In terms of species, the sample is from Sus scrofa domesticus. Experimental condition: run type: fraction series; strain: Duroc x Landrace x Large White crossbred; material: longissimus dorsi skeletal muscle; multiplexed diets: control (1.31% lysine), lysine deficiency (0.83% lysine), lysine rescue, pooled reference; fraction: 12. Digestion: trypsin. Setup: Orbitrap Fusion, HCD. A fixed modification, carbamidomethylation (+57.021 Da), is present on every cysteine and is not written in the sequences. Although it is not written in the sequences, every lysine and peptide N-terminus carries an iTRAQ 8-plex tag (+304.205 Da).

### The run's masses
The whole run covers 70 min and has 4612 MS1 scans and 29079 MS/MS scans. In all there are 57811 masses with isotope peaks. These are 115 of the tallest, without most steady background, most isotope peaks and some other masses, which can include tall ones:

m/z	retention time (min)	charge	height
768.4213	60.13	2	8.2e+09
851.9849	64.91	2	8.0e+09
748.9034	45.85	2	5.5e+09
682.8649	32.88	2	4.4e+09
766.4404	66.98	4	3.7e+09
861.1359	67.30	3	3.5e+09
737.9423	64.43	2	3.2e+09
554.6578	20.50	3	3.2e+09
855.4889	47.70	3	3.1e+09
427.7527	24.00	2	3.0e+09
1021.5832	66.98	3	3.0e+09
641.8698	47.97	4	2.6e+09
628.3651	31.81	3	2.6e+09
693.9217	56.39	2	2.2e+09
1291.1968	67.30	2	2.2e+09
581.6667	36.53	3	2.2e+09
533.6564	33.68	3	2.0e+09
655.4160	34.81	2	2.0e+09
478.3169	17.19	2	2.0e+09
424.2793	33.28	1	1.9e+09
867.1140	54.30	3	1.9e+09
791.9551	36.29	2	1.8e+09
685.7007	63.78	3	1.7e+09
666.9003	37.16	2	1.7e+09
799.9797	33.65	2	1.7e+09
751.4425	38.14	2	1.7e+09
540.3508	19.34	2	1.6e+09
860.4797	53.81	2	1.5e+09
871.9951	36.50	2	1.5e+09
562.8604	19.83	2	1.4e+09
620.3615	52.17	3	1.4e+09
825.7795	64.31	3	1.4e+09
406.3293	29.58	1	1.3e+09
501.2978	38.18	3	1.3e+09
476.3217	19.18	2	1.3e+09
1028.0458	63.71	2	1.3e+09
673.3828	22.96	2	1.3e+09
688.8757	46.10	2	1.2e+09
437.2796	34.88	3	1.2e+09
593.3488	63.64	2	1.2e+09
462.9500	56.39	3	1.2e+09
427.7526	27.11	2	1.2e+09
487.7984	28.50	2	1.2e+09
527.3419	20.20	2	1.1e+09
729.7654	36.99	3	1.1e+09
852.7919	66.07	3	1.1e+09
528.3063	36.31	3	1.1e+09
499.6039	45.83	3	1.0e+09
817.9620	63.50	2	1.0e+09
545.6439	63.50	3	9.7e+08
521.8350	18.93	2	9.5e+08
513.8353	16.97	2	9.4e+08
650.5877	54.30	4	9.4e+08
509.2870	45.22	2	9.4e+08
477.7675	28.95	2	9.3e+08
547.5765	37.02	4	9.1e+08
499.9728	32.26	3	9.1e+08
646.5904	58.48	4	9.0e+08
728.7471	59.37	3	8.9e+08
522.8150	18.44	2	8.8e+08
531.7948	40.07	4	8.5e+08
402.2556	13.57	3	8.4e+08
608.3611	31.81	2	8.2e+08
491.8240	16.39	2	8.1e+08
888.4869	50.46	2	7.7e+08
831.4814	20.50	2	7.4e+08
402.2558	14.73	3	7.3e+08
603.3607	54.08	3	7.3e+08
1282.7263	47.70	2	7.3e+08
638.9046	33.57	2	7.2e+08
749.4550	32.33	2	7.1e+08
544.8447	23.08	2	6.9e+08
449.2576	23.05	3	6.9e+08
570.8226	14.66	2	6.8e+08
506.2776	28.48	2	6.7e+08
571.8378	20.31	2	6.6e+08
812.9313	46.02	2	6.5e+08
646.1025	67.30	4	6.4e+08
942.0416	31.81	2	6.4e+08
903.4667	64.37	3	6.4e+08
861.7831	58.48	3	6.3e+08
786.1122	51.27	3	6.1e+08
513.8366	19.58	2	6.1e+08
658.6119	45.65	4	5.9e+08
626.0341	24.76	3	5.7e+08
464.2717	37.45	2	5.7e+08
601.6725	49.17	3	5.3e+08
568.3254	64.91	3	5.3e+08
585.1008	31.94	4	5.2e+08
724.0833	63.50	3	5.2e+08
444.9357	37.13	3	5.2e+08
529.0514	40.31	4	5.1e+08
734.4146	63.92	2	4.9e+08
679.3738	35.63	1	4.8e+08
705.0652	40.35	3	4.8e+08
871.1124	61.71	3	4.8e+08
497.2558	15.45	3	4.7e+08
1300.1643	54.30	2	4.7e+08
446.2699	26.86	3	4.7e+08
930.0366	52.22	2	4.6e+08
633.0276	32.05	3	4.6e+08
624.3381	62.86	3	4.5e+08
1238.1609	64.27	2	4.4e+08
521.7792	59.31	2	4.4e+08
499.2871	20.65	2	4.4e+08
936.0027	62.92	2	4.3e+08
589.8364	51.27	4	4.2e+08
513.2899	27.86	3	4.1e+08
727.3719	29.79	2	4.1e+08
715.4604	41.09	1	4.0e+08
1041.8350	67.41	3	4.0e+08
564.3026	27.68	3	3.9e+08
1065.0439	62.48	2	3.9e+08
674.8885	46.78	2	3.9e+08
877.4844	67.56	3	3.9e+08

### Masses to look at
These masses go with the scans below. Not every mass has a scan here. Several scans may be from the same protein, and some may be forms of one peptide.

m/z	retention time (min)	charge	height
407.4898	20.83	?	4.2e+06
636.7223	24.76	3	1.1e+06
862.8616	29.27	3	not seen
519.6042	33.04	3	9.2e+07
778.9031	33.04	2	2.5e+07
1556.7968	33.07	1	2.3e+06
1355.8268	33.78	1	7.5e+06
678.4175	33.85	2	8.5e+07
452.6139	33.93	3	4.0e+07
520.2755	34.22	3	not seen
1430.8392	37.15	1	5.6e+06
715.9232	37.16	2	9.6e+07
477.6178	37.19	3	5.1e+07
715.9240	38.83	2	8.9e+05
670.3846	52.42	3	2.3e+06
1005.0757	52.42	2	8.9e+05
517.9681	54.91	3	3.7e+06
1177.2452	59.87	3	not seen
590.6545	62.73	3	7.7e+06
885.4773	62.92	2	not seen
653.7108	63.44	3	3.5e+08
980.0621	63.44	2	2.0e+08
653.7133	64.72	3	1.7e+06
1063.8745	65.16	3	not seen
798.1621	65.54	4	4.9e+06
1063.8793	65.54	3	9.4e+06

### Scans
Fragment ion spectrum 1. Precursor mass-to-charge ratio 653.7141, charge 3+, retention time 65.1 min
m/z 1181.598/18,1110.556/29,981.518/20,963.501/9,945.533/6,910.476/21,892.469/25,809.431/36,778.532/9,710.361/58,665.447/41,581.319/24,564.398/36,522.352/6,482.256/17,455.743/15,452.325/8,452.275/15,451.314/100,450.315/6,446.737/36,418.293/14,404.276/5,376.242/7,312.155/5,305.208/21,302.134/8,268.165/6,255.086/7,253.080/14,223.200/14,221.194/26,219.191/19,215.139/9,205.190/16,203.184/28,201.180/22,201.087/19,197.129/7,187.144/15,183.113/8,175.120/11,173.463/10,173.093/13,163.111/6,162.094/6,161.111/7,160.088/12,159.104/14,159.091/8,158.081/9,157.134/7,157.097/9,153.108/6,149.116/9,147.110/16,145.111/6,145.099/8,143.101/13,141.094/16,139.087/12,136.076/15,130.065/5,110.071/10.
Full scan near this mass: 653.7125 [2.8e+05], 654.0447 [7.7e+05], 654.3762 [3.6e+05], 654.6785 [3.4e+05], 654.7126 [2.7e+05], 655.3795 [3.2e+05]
Possible identities:
1. FEEVTAEAITLK, probability 0.99
Protein: Titin (A0A480SN35)
Peak identities:
173.09: int. TA
187.14: int. IT-CO
197.13: int. IT-H2O
201.09: int. AE
215.14: int. IT
302.13: int. TAE
451.31: y1
452.28: b1
564.40: y2
581.32: b2
665.45: y3
710.36: b3
778.53: y4
809.43: b4
892.47: b5-H2O
910.48: b5
963.50: b6-H2O
981.52: b6
1110.56: b7
1181.60: b8

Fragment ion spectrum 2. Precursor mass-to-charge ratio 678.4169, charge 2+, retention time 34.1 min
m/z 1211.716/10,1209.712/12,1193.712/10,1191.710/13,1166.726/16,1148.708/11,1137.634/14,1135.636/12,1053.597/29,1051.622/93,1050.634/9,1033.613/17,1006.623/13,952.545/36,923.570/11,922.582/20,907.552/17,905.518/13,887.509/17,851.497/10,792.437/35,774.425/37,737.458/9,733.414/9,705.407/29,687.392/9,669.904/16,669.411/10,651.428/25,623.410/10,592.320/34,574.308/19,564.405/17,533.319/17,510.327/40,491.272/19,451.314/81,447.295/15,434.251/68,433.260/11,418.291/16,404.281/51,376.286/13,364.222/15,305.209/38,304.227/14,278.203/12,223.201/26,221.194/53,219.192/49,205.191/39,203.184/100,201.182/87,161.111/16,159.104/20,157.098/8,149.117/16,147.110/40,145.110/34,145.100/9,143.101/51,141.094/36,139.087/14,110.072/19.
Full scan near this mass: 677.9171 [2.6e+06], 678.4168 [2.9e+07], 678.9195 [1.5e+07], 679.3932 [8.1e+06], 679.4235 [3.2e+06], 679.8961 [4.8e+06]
Possible identities:
1. EGTLSIK, probability 0.99
Protein: Titin (A0A480SN35)
Peak identities:
305.21: whole tag
434.25: b1
451.31: y1
491.27: b2
564.41: y2
574.31: b3-H2O
592.32: b3
651.43: y3
669.41: precursor-H2O 2+
669.90: precursor-NH3 2+
687.39: b4-H2O
705.41: b4
774.43: b5-H2O
792.44: b5
887.51: b6-H2O
905.52: b6
922.58: y6

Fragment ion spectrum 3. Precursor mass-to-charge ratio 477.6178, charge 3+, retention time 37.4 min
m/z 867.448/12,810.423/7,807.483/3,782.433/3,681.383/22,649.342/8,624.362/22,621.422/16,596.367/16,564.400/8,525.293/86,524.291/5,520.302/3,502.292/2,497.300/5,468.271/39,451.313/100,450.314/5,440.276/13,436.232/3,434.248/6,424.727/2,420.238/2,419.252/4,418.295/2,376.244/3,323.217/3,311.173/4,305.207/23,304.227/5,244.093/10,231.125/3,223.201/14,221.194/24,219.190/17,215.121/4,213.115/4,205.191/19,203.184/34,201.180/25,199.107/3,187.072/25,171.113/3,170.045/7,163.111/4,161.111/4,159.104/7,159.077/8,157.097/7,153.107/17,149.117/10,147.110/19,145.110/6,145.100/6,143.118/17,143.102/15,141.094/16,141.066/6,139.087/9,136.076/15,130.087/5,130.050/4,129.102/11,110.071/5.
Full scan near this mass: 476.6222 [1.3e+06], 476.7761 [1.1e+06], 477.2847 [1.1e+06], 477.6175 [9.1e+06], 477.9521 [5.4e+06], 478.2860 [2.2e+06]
Possible identities:
1. YGVGEGLK, probability 0.99
Protein: Titin (A0A480SN35)
Peak identities:
129.10: int. GV-CO
136.08: imm. Y
143.12: int. GL-CO
157.10: int. GV
159.08: int. GE-CO
171.11: int. GL
187.07: int. GE
244.09: int. GEG
440.28: a1
451.31: y1
468.27: b1
497.30: a2
525.29: b2
564.40: y2
596.37: a3
621.42: y3
624.36: b3
681.38: b4
782.43: a5
807.48: y5
810.42: b5
867.45: b6

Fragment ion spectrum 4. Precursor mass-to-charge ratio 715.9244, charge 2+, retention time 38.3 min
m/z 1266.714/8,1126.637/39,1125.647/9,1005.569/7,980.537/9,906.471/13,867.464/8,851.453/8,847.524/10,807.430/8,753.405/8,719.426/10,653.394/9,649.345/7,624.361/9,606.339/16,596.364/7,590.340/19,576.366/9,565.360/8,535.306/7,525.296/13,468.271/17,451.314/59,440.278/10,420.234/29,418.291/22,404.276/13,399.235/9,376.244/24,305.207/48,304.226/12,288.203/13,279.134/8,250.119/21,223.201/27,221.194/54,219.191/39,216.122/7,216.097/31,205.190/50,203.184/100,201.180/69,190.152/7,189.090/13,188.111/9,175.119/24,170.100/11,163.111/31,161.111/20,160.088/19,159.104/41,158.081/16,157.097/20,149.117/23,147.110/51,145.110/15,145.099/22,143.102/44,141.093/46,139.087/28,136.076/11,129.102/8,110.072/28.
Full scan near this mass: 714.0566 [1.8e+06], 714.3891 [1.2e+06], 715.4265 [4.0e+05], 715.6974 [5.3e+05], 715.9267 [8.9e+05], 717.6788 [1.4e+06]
Same neutral mass as scan 3, in a different charge state. Recurring here: that scan's b1, b2, b3, b6 and y1.
Possible identities:
1. YGVGEGLK, probability 0.90
Protein: Titin (A0A480SN35)
Peak identities:
136.08: imm. Y
440.28: a1
451.31: y1
468.27: b1
525.30: b2
596.36: a3
624.36: b3
867.46: b6
980.54: b7

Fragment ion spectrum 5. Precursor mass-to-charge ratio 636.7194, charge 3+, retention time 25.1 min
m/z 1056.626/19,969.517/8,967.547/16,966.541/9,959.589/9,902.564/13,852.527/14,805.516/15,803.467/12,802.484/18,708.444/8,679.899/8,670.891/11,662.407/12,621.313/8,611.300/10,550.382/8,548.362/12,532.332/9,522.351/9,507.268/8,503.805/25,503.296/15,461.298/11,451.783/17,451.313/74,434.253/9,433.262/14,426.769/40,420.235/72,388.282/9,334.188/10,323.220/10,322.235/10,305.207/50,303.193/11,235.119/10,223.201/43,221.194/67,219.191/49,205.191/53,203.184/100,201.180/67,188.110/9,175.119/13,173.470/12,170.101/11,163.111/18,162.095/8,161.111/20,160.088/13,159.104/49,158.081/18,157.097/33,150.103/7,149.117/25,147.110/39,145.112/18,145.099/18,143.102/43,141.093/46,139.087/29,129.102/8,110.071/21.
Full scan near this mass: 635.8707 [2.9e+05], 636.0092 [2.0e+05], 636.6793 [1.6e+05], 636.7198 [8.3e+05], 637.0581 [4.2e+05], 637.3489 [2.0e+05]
Possible identities:
1. DKPGPPASVK, probability 0.90
Protein: Titin (A0A480SN35)
Peak identities:
305.21: whole tag
420.24: b1
426.77: b2 2+
451.31: y1
451.78: y6 2+
503.81: b4 2+
550.38: y2
670.89: b8-H2O 2+
679.90: b8 2+
708.44: y4
805.52: y5
852.53: b2
902.56: y6
959.59: y7
1056.63: y8

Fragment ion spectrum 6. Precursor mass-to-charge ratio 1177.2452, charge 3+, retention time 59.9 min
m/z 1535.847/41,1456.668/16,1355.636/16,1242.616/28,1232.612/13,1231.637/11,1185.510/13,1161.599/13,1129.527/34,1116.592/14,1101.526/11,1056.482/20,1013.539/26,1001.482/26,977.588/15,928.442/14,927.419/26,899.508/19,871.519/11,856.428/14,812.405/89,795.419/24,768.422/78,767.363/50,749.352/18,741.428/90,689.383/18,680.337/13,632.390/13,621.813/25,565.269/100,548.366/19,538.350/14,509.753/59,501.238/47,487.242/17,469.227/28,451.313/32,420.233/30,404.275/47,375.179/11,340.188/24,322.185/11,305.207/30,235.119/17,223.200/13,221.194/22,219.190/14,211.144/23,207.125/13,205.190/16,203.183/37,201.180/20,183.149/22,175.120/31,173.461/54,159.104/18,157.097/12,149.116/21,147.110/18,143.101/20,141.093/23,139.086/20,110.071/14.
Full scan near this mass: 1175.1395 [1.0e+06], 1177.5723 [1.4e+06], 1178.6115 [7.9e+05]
Possible identities:
1. CNTSPHQIPLEEYTVTGLEEN(deam)AQYQFR, probability 0.90
Protein: Titin (A0A480SN35)
Peak identities:
110.07: imm. H
175.12: y1
322.19: y2
340.19: int. PLE
469.23: int. PLEE
501.24: b6 2+
565.27: b7 2+
621.81: b8 2+
680.34: b3
749.35: b4-H2O
767.36: b4
812.41: y6
927.42: y7
928.44: b13-H2O 2+
1001.48: b6
1056.48: y8
1129.53: b7
1185.51: y9
1242.62: b8
1355.64: y11
1456.67: y12

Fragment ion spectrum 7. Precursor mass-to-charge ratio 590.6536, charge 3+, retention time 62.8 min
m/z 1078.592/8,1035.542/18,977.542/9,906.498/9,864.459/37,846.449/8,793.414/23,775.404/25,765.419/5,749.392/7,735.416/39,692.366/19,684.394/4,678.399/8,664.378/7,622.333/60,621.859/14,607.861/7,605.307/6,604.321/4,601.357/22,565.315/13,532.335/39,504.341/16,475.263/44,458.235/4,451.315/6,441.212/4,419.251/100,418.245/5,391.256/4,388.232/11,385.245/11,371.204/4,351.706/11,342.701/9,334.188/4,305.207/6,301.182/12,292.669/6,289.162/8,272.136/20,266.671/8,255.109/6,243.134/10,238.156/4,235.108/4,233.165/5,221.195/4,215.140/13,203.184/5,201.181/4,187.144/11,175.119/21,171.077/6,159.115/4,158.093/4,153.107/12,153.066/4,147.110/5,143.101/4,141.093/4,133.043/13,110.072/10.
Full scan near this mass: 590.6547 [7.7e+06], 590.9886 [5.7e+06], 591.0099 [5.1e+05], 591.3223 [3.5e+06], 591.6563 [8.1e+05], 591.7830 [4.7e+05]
Possible identities:
1. NLCTLELFSVNR, probability 0.99
Protein: Titin (A0A480SN35)
Peak identities:
133.04: imm. C(cam)
158.09: y1-NH3
175.12: y1
187.14: int. TL-CO
215.14: int. TL
235.11: int. FS
243.13: int. LE
272.14: y2-NH3
289.16: y2
371.20: y3-NH3
388.23: y3
391.26: a1
419.25: b1
458.24: y4-NH3
475.26: y4
504.34: a2
532.34: b2
604.32: y5-H2O
605.31: y5-NH3
622.33: y5
664.38: a3
692.37: b3
735.42: y6
765.42: a4
775.40: b4-H2O
793.41: b4
846.45: y7-H2O
864.46: y7
906.50: b5
977.54: y8
1035.54: b6
1078.59: y9

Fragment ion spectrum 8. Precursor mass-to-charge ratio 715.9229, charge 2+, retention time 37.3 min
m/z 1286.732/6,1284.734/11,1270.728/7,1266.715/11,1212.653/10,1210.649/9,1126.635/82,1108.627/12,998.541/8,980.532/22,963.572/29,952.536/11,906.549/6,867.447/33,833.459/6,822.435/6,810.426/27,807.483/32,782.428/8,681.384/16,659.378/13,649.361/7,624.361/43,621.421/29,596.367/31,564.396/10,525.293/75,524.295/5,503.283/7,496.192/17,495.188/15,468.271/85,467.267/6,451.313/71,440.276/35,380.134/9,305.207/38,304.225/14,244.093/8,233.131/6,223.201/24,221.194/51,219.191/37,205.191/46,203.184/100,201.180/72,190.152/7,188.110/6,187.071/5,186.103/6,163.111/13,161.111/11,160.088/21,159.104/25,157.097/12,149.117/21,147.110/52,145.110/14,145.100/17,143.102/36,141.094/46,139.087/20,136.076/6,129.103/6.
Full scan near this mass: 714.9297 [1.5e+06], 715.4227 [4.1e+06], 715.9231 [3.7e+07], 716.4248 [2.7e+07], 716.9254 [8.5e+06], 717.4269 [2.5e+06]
The same neutral mass as scan 3, in a different charge state and at about the same time. The peaks in common include scan 3's b3, b4, b5, b6, y1, y2, y3 and y5.
Possible identities:
1. YGVGEGLK, probability 0.99
Protein: Titin (A0A480SN35)
Peak identities:
136.08: imm. Y
244.09: int. GEG
440.28: a1
451.31: y1
468.27: b1
525.29: b2
564.40: y2
596.37: a3
621.42: y3
624.36: b3
681.38: b4
782.43: a5
807.48: y5
810.43: b5
867.45: b6
906.55: y6
952.54: a7
963.57: y7
980.53: b7

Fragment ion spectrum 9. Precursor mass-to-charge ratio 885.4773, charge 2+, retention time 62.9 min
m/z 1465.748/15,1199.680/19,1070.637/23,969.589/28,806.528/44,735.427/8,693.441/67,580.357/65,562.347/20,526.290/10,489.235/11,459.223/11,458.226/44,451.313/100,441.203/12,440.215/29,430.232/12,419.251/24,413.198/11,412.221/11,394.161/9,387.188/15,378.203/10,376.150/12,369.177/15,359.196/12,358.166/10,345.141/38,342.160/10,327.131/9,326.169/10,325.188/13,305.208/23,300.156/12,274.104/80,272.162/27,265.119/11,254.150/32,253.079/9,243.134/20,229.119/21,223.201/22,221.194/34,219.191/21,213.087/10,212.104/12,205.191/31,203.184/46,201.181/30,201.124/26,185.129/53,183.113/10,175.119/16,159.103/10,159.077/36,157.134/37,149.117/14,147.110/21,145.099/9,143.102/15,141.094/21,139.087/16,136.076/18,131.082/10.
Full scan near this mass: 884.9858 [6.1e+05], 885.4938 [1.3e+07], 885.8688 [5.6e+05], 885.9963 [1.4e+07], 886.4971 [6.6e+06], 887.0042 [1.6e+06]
The same neutral mass as scan 7, in a different charge state and at about the same time. The peaks in common include scan 7's b1, y1 and y6.
Possible identities:
1. NLCTLELFSVNR, probability 0.90
Protein: Titin (A0A480SN35)
Peak identities:
175.12: y1
419.25: b1
735.43: y6

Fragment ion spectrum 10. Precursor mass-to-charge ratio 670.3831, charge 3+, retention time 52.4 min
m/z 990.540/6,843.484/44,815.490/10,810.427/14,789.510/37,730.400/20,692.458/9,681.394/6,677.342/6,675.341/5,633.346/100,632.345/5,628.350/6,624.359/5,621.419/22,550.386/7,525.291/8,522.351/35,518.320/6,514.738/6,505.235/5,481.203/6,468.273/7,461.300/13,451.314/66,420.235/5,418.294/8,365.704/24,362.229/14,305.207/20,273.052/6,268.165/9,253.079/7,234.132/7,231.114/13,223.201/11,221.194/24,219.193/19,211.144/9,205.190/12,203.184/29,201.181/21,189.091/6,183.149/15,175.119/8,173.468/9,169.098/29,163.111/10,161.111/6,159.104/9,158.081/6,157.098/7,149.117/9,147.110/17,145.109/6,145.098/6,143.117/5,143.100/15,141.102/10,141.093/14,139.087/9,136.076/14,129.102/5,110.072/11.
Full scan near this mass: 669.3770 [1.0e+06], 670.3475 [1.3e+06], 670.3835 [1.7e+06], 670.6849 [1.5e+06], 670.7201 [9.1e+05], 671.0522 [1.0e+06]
Possible identities:
1. GVGDPIFTEPAVAK, probability 0.99
Protein: Titin (A0A480SN35)
Peak identities:
129.10: int. VG-CO
141.10: int. PA-CO
157.10: int. VG
169.10: int. PA
183.15: int. PI-CO
211.14: int. PI
268.17: int. PAV
362.23: b1
451.31: y1
461.30: b2
518.32: b3
522.35: y2
621.42: y3
633.35: b4
692.46: y4
730.40: b5
789.51: y5
815.49: a6
843.48: b6
990.54: b7

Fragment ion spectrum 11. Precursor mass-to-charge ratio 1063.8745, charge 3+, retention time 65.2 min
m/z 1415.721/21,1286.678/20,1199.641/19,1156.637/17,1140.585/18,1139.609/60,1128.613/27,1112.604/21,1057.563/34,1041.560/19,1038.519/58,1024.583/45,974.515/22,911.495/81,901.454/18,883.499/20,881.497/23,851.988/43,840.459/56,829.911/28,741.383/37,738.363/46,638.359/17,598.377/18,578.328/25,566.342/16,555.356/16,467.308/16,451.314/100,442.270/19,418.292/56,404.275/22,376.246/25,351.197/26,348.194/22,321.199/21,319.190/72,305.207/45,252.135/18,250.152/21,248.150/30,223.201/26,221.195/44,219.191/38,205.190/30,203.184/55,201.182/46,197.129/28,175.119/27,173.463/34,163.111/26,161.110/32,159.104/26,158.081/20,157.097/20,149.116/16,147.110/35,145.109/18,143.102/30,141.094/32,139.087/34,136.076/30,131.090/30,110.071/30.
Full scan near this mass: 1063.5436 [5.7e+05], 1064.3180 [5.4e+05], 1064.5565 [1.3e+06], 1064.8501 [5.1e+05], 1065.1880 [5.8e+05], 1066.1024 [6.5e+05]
Possible identities:
1. AM(ox)LSWEPPLEDGGSEITNYIVDK with an M+1 precursor, probability 0.60
Protein: Titin (A0A480SN35), if the peptide is right
Peak identities:
136.08: imm. Y
376.25: b1
451.31: y1
566.34: y2
974.52: b6-CH4SO
1038.52: b6
1139.61: y7-NH3
1140.59: y18 2+
1156.64: y7

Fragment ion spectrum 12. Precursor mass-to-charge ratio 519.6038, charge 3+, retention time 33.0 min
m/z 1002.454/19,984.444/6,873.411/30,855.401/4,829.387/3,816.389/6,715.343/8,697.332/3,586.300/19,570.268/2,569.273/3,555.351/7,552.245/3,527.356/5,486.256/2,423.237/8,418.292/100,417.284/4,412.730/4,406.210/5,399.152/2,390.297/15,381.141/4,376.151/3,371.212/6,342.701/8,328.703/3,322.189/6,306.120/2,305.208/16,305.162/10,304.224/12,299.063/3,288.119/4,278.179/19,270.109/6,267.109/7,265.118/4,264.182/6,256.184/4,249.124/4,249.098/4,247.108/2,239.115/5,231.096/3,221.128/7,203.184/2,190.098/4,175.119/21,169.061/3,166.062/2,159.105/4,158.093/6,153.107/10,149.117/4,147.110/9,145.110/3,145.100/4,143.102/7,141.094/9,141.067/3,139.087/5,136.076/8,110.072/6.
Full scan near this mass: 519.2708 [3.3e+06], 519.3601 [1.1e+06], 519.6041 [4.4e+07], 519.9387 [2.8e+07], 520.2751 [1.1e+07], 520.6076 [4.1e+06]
Possible identities:
1. LHEGTEYTFR, probability 0.99
Protein: Titin (A0A480SN35)
Peak identities:
110.07: imm. H
136.08: imm. Y
158.09: y1-NH3
175.12: y1
221.13: int. TF-CO
231.10: int. TE
239.12: int. HE-CO
247.11: int. YT-H2O
249.10: int. HE-H2O
249.12: int. TF
265.12: int. YT
267.11: int. HE
270.11: int. EGT-H2O
278.18: b2 2+
288.12: int. EGT
305.16: y2-NH3
322.19: y2
342.70: b3 2+
371.21: b4 2+
390.30: a1
406.21: y3-NH3
412.73: b5-H2O 2+
418.29: b1
423.24: y3
486.26: b6 2+
527.36: a2
555.35: b2
569.27: y4-NH3
570.27: y9 2+
586.30: y4
697.33: y5-H2O
715.34: y5
816.39: y6
855.40: y7-H2O
873.41: y7
984.44: y8-H2O
1002.45: y8

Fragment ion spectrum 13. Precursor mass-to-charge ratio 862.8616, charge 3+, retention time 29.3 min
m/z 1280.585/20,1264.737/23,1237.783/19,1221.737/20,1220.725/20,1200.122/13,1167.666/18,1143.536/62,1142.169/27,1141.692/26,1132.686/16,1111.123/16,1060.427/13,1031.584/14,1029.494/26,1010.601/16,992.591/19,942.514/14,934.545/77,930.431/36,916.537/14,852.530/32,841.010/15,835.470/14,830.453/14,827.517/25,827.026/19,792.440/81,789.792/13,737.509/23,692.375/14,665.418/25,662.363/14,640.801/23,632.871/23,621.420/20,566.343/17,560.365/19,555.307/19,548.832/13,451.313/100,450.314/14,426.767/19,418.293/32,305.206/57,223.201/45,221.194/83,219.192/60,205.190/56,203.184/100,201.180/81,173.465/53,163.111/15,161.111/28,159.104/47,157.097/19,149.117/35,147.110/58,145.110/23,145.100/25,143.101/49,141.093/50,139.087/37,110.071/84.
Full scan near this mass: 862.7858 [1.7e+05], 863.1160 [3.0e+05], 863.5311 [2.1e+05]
Possible identities:
1. KDGTPLKPSEGIK, probability 0.80
Protein: Titin (A0A480SN35), if the peptide is right
Peak identities:
426.77: b2 2+
451.31: y1
621.42: y3
737.51: b1
827.03: b7 2+
852.53: b2
916.54: y6-H2O
934.55: y6
992.59: b4-H2O
1010.60: b4
1220.73: b6
1221.74: b6 isotope

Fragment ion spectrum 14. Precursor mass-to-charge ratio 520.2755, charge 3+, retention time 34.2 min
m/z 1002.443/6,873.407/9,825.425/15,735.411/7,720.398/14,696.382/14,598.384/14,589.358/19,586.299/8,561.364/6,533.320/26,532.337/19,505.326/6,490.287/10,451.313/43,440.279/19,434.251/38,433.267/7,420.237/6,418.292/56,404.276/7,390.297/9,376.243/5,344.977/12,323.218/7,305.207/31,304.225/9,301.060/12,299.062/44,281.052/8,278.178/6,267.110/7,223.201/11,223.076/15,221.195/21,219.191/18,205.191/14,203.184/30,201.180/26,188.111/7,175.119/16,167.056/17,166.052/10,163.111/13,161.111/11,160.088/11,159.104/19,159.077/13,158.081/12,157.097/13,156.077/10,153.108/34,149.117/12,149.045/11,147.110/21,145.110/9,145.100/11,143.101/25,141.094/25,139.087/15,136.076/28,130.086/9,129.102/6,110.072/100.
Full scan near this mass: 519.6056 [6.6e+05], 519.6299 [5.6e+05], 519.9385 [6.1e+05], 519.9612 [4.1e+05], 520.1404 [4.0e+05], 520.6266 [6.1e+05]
Possible identities:
1. LHEGTEYTFR with an M+2 precursor, probability 0.40
Protein: Titin (A0A480SN35), if the peptide is right
Peak identities:
110.07: imm. H
136.08: imm. Y
175.12: y1
278.18: b2 2+
390.30: a1
418.29: b1
586.30: y4
873.41: y7
1002.44: y8

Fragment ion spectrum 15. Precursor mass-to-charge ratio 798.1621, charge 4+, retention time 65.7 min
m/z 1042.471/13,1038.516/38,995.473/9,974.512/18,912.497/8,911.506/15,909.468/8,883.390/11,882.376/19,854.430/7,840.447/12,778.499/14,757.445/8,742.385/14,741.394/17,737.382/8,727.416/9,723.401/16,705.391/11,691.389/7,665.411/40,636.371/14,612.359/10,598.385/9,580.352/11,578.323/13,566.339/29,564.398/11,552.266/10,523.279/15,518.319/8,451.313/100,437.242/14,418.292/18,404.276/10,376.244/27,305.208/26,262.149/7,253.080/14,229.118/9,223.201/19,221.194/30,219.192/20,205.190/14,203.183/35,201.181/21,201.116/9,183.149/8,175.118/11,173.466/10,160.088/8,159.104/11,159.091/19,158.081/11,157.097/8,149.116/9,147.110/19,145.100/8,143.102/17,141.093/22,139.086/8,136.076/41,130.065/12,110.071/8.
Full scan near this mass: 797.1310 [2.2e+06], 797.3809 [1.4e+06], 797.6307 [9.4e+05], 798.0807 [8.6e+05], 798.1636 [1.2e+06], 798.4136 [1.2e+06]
Possible identities:
1. AM(ox)LSWEPPLEDGGSEITNYIVDK with an M+1 precursor, probability 0.85
Protein: Titin (A0A480SN35)
Peak identities:
136.08: imm. Y
159.09: imm. W
305.21: whole tag
376.24: b1
451.31: y1
523.28: b2
552.27: int. PPLED
566.34: y2
636.37: b3
665.41: y3
691.39: y9-NH3 2+
705.39: b4-H2O
723.40: b4
778.50: y4
909.47: b5
974.51: b6-CH4SO
1038.52: b6

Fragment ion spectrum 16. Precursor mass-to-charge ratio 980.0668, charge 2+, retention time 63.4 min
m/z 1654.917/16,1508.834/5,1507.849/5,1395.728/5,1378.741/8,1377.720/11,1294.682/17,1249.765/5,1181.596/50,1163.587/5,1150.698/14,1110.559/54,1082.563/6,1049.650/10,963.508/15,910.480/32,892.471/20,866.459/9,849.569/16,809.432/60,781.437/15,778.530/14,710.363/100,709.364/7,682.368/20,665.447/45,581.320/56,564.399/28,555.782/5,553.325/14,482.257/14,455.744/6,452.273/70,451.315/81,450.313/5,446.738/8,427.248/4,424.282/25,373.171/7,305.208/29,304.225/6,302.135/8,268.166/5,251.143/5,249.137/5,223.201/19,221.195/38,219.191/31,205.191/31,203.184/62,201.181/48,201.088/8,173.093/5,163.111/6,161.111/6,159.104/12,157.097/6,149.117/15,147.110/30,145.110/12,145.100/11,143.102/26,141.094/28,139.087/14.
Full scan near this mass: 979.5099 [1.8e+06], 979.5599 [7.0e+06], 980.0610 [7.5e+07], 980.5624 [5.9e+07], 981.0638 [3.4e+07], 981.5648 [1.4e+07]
The same neutral mass as scan 1, in a different charge state, but 2 min earlier. Recurring here: scan 1's b4, b5, b7, b8, y1, y2, y3 and y4.
Possible identities:
1. FEEVTAEAITLK, probability 0.99
Protein: Titin (A0A480SN35)
Peak identities:
173.09: int. TA
201.09: int. AE
302.14: int. TAE
373.17: int. TAEA
424.28: a1
451.32: y1
553.33: a2
564.40: y2
581.32: b2
665.45: y3
682.37: a3
710.36: b3
778.53: y4
781.44: a4
809.43: b4
849.57: y5
892.47: b5-H2O
910.48: b5
963.51: b6-H2O
1049.65: y7
1082.56: a7
1110.56: b7
1150.70: y8
1163.59: b8-H2O
1181.60: b8
1249.77: y9
1294.68: b9
1377.72: b10-H2O
1395.73: b10
1507.85: y11

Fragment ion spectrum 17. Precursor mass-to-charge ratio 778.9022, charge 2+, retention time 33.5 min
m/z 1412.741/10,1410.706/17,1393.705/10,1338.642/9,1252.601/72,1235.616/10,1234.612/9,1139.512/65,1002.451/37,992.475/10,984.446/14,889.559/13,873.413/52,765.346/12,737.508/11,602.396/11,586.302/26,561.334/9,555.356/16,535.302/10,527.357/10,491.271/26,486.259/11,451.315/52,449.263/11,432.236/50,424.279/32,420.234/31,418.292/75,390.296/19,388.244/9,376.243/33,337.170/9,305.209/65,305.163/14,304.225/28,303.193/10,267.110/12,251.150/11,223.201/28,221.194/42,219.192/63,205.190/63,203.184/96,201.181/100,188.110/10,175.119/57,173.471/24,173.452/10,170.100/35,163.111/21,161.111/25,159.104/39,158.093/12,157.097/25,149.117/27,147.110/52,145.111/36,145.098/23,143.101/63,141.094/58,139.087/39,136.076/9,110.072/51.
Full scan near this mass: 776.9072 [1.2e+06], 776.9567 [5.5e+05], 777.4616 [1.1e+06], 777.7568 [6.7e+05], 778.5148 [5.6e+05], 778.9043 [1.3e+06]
Same neutral mass as scan 12, at another charge and at about the same time. The peaks in common include scan 12's b1, b2, b6 2+, y1, y4, y7 and y8.
Possible identities:
1. LHEGTEYTFR, probability 0.99
Protein: Titin (A0A480SN35)
Peak identities:
110.07: imm. H
136.08: imm. Y
158.09: y1-NH3
175.12: y1
305.16: y2-NH3
418.29: b1
486.26: b6 2+
527.36: a2
555.36: b2
586.30: y4
873.41: y7
984.45: y8-H2O
1002.45: y8
1139.51: y9
1235.62: b8

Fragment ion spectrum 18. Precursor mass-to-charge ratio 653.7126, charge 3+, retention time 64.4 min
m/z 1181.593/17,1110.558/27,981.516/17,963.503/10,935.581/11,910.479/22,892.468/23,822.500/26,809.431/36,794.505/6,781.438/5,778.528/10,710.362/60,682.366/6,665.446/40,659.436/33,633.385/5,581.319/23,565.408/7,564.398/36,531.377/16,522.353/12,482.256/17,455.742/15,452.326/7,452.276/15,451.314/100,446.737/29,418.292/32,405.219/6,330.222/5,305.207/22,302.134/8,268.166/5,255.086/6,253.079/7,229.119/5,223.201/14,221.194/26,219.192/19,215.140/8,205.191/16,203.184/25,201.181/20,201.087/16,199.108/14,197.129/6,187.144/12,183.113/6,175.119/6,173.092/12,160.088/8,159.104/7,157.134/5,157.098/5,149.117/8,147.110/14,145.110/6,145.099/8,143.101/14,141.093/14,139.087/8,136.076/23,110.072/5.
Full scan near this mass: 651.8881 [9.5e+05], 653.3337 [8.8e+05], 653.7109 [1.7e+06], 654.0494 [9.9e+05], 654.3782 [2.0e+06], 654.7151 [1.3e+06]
The same neutral mass as scan 16, in a different charge state. The peaks in common include scan 16's b4, b5, b7, b8, y1, y2, y3 and y4.
Possible identities:
1. FEEVTAEAITLK, probability 0.99
Protein: Titin (A0A480SN35)
Peak identities:
173.09: int. TA
201.09: int. AE
229.12: int. EV
302.13: int. TAE
451.31: y1
452.28: b1
564.40: y2
581.32: b2
665.45: y3
682.37: a3
710.36: b3
778.53: y4
781.44: a4
809.43: b4
892.47: b5-H2O
910.48: b5
963.50: b6-H2O
981.52: b6
1110.56: b7
1181.59: b8

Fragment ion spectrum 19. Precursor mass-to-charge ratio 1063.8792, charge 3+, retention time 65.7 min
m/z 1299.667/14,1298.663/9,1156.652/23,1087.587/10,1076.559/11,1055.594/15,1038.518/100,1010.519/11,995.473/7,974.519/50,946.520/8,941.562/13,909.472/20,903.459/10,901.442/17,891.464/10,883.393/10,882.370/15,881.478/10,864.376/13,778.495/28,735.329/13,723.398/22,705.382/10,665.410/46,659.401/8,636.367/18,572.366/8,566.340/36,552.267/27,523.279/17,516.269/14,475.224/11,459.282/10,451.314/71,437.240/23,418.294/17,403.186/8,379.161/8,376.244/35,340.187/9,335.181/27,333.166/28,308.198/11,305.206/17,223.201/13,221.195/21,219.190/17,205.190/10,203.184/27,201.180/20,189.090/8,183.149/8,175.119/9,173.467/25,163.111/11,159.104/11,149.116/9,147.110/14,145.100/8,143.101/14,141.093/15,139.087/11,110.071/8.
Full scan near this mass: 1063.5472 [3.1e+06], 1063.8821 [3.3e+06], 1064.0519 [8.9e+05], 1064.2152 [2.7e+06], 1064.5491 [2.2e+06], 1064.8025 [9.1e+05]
Possible identities:
1. AM(ox)LSWEPPLEDGGSEITNYIVDK with an M+1 precursor, probability 0.99
Protein: Titin (A0A480SN35)
Peak identities:
340.19: int. PLE
376.24: b1
379.16: int. TNY
437.24: int. EPPL
451.31: y1
459.28: b2-CH4SO
523.28: b2
552.27: int. PPLED
566.34: y2
572.37: b3-CH4SO
636.37: b3
659.40: b4-CH4SO
665.41: y3
705.38: b4-H2O
723.40: b4
778.50: y4
881.48: a5
891.46: b5-H2O
909.47: b5
941.56: y5
974.52: b6-CH4SO
1010.52: a6
1038.52: b6
1055.59: y6
1156.65: y7

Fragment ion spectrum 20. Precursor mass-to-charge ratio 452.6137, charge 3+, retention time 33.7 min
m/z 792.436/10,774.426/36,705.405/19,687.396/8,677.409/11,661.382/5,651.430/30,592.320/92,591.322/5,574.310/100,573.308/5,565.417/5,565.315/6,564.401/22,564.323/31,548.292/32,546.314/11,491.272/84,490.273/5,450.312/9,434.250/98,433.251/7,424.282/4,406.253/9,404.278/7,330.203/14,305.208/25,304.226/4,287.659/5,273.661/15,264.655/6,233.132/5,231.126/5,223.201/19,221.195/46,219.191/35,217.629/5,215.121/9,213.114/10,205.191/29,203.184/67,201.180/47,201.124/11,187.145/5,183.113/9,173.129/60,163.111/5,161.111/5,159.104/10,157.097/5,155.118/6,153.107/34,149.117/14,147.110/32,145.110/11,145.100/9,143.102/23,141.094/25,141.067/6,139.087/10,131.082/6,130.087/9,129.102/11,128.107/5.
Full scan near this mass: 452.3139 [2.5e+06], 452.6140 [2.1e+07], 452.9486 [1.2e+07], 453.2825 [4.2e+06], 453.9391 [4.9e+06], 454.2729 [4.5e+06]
Same neutral mass as scan 2, at another charge and at about the same time. Shared peaks include that scan's b1, b2, b3, b4, b5, y2 and y3.
Possible identities:
1. EGTLSIK, probability 0.95
Protein: Titin (A0A480SN35)
Peak identities:
173.13: int. LS-CO
183.11: int. LS-H2O
201.12: int. LS
406.25: a1
424.28: y5-H2O 2+
434.25: b1
491.27: b2
564.32: a3
564.40: y2
574.31: b3-H2O
592.32: b3
651.43: y3
677.41: a4
687.40: b4-H2O
705.41: b4
774.43: b5-H2O
792.44: b5

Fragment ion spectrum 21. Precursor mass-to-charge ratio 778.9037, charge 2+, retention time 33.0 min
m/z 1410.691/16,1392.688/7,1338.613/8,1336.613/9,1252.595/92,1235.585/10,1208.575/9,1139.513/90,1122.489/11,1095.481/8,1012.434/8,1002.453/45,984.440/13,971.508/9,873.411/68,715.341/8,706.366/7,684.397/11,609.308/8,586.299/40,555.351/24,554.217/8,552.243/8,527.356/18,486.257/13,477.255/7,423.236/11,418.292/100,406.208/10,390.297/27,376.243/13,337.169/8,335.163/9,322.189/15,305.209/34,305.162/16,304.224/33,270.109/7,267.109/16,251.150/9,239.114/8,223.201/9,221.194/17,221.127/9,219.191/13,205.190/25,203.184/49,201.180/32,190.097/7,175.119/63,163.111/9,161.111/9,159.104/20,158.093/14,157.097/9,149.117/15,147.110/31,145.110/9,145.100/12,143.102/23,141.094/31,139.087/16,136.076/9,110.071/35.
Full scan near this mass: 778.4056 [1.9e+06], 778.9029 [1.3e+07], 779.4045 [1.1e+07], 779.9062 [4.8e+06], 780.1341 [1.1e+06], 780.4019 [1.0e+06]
Same precursor as scan 17 and at about the same time. Shared peaks include that scan's b1, b2, b6 2+, y1, y4, y7, y8 and y9.
Possible identities:
1. LHEGTEYTFR, probability 0.99
Protein: Titin (A0A480SN35)
Peak identities:
110.07: imm. H
136.08: imm. Y
158.09: y1-NH3
175.12: y1
239.11: int. HE-CO
267.11: int. HE
305.16: y2-NH3
322.19: y2
390.30: a1
406.21: y3-NH3
418.29: b1
423.24: y3
477.26: b6-H2O 2+
486.26: b6 2+
527.36: a2
555.35: b2
586.30: y4
609.31: b8-H2O 2+
684.40: b3
715.34: y5
873.41: y7
971.51: b6
984.44: y8-H2O
1002.45: y8
1122.49: y9-NH3
1139.51: y9

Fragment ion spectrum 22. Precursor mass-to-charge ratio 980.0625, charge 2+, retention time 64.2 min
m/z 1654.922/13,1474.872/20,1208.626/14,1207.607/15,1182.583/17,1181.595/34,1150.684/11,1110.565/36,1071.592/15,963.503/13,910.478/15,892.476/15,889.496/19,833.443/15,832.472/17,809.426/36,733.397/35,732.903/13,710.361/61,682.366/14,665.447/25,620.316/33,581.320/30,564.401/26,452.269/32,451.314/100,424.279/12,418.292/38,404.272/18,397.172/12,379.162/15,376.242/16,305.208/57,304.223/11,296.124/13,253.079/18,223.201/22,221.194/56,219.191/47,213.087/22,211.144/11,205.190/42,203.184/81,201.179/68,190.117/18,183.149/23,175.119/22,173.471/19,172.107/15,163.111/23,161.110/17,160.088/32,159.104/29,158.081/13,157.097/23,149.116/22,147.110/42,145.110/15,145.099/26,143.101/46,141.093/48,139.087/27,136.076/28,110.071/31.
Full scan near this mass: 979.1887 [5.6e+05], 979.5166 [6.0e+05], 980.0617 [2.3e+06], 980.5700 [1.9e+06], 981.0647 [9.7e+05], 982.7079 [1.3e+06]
Same neutral mass as scan 18, at another charge and at about the same time. The peaks in common include scan 18's b3, b4, b5, b7, b8, y1, y2 and y3.
Possible identities:
1. FEEVTAEAITLK, probability 0.99
Protein: Titin (A0A480SN35)
Peak identities:
424.28: a1
451.31: y1
564.40: y2
581.32: b2
665.45: y3
682.37: a3
710.36: b3
809.43: b4
892.48: b5-H2O
910.48: b5
963.50: b6-H2O
1110.57: b7
1150.68: y8
1181.60: b8

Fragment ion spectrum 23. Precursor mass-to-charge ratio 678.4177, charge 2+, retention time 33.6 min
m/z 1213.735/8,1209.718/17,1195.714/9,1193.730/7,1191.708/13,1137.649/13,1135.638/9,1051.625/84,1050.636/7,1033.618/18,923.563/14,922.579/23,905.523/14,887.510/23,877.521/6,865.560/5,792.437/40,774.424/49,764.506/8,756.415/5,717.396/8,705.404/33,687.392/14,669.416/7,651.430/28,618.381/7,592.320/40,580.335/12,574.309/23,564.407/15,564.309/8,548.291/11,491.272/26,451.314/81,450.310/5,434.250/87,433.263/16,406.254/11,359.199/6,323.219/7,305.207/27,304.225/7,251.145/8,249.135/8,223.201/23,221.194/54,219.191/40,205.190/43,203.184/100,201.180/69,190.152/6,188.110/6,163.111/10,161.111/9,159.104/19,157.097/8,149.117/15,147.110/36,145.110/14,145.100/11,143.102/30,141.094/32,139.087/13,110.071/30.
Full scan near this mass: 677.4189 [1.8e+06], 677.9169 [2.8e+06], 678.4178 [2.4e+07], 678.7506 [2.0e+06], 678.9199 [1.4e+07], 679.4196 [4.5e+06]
The same neutral mass as scan 20, at another charge and at about the same time. The peaks in common include that scan's b1, b2, b3, b4, b5, y2 and y3.
Possible identities:
1. EGTLSIK, probability 0.99
Protein: Titin (A0A480SN35)
Peak identities:
406.25: a1
434.25: b1
451.31: y1
491.27: b2
564.41: y2
574.31: b3-H2O
592.32: b3
651.43: y3
669.42: precursor-H2O 2+
687.39: b4-H2O
705.40: b4
764.51: y4
774.42: b5-H2O
792.44: b5
865.56: y5
877.52: a6
887.51: b6-H2O
905.52: b6
922.58: y6

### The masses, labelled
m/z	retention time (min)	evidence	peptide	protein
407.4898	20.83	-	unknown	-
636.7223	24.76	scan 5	DKPGPPASVK	Titin (A0A480SN35)
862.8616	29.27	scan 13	KDGTPLKPSEGIK (uncertain)	Titin (A0A480SN35), if the peptide is right
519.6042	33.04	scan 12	LHEGTEYTFR	Titin (A0A480SN35)
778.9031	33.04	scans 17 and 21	LHEGTEYTFR	Titin (A0A480SN35)
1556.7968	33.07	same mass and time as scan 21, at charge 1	LHEGTEYTFR	Titin (A0A480SN35)
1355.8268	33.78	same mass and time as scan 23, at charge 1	EGTLSIK	Titin (A0A480SN35)
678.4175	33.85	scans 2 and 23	EGTLSIK	Titin (A0A480SN35)
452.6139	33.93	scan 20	EGTLSIK	Titin (A0A480SN35)
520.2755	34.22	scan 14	LHEGTEYTFR with an M+2 precursor (only a guess)	Titin (A0A480SN35), if the peptide is right
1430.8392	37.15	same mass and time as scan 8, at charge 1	YGVGEGLK	Titin (A0A480SN35)
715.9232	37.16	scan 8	YGVGEGLK	Titin (A0A480SN35)
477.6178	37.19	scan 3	YGVGEGLK	Titin (A0A480SN35)
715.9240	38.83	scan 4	YGVGEGLK	Titin (A0A480SN35)
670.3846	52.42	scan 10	GVGDPIFTEPAVAK	Titin (A0A480SN35)
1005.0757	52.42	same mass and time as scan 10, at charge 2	GVGDPIFTEPAVAK	Titin (A0A480SN35)
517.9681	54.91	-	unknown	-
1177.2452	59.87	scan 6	CNTSPHQIPLEEYTVTGLEEN(deam)AQYQFR	Titin (A0A480SN35)
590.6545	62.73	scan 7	NLCTLELFSVNR	Titin (A0A480SN35)
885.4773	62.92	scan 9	NLCTLELFSVNR	Titin (A0A480SN35)
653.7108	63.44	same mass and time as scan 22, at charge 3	FEEVTAEAITLK	Titin (A0A480SN35)
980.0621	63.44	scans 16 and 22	FEEVTAEAITLK	Titin (A0A480SN35)
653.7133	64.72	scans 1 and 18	FEEVTAEAITLK	Titin (A0A480SN35)
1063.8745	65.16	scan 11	AM(ox)LSWEPPLEDGGSEITNYIVDK with an M+1 precursor (uncertain)	Titin (A0A480SN35), if the peptide is right
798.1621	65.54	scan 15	AM(ox)LSWEPPLEDGGSEITNYIVDK with an M+1 precursor	Titin (A0A480SN35)
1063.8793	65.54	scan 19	AM(ox)LSWEPPLEDGGSEITNYIVDK with an M+1 precursor	Titin (A0A480SN35)

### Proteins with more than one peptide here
- Scans 1, 2, 3, 4, 5, 6, 7, 8, 9, 10, 12, 15, 16, 17, 18, 19, 20, 21, 22 and 23: 9 peptides of Titin (A0A480SN35). These scans cover residues 14014-14040, 14124-14135, 14162-14171, 14180-14202, 14244-14257, 14840-14846, 14860-14871, 14915-14924 and 14931-14938 of its 28113 residues. Scans 11, 13 and 14 may belong here too.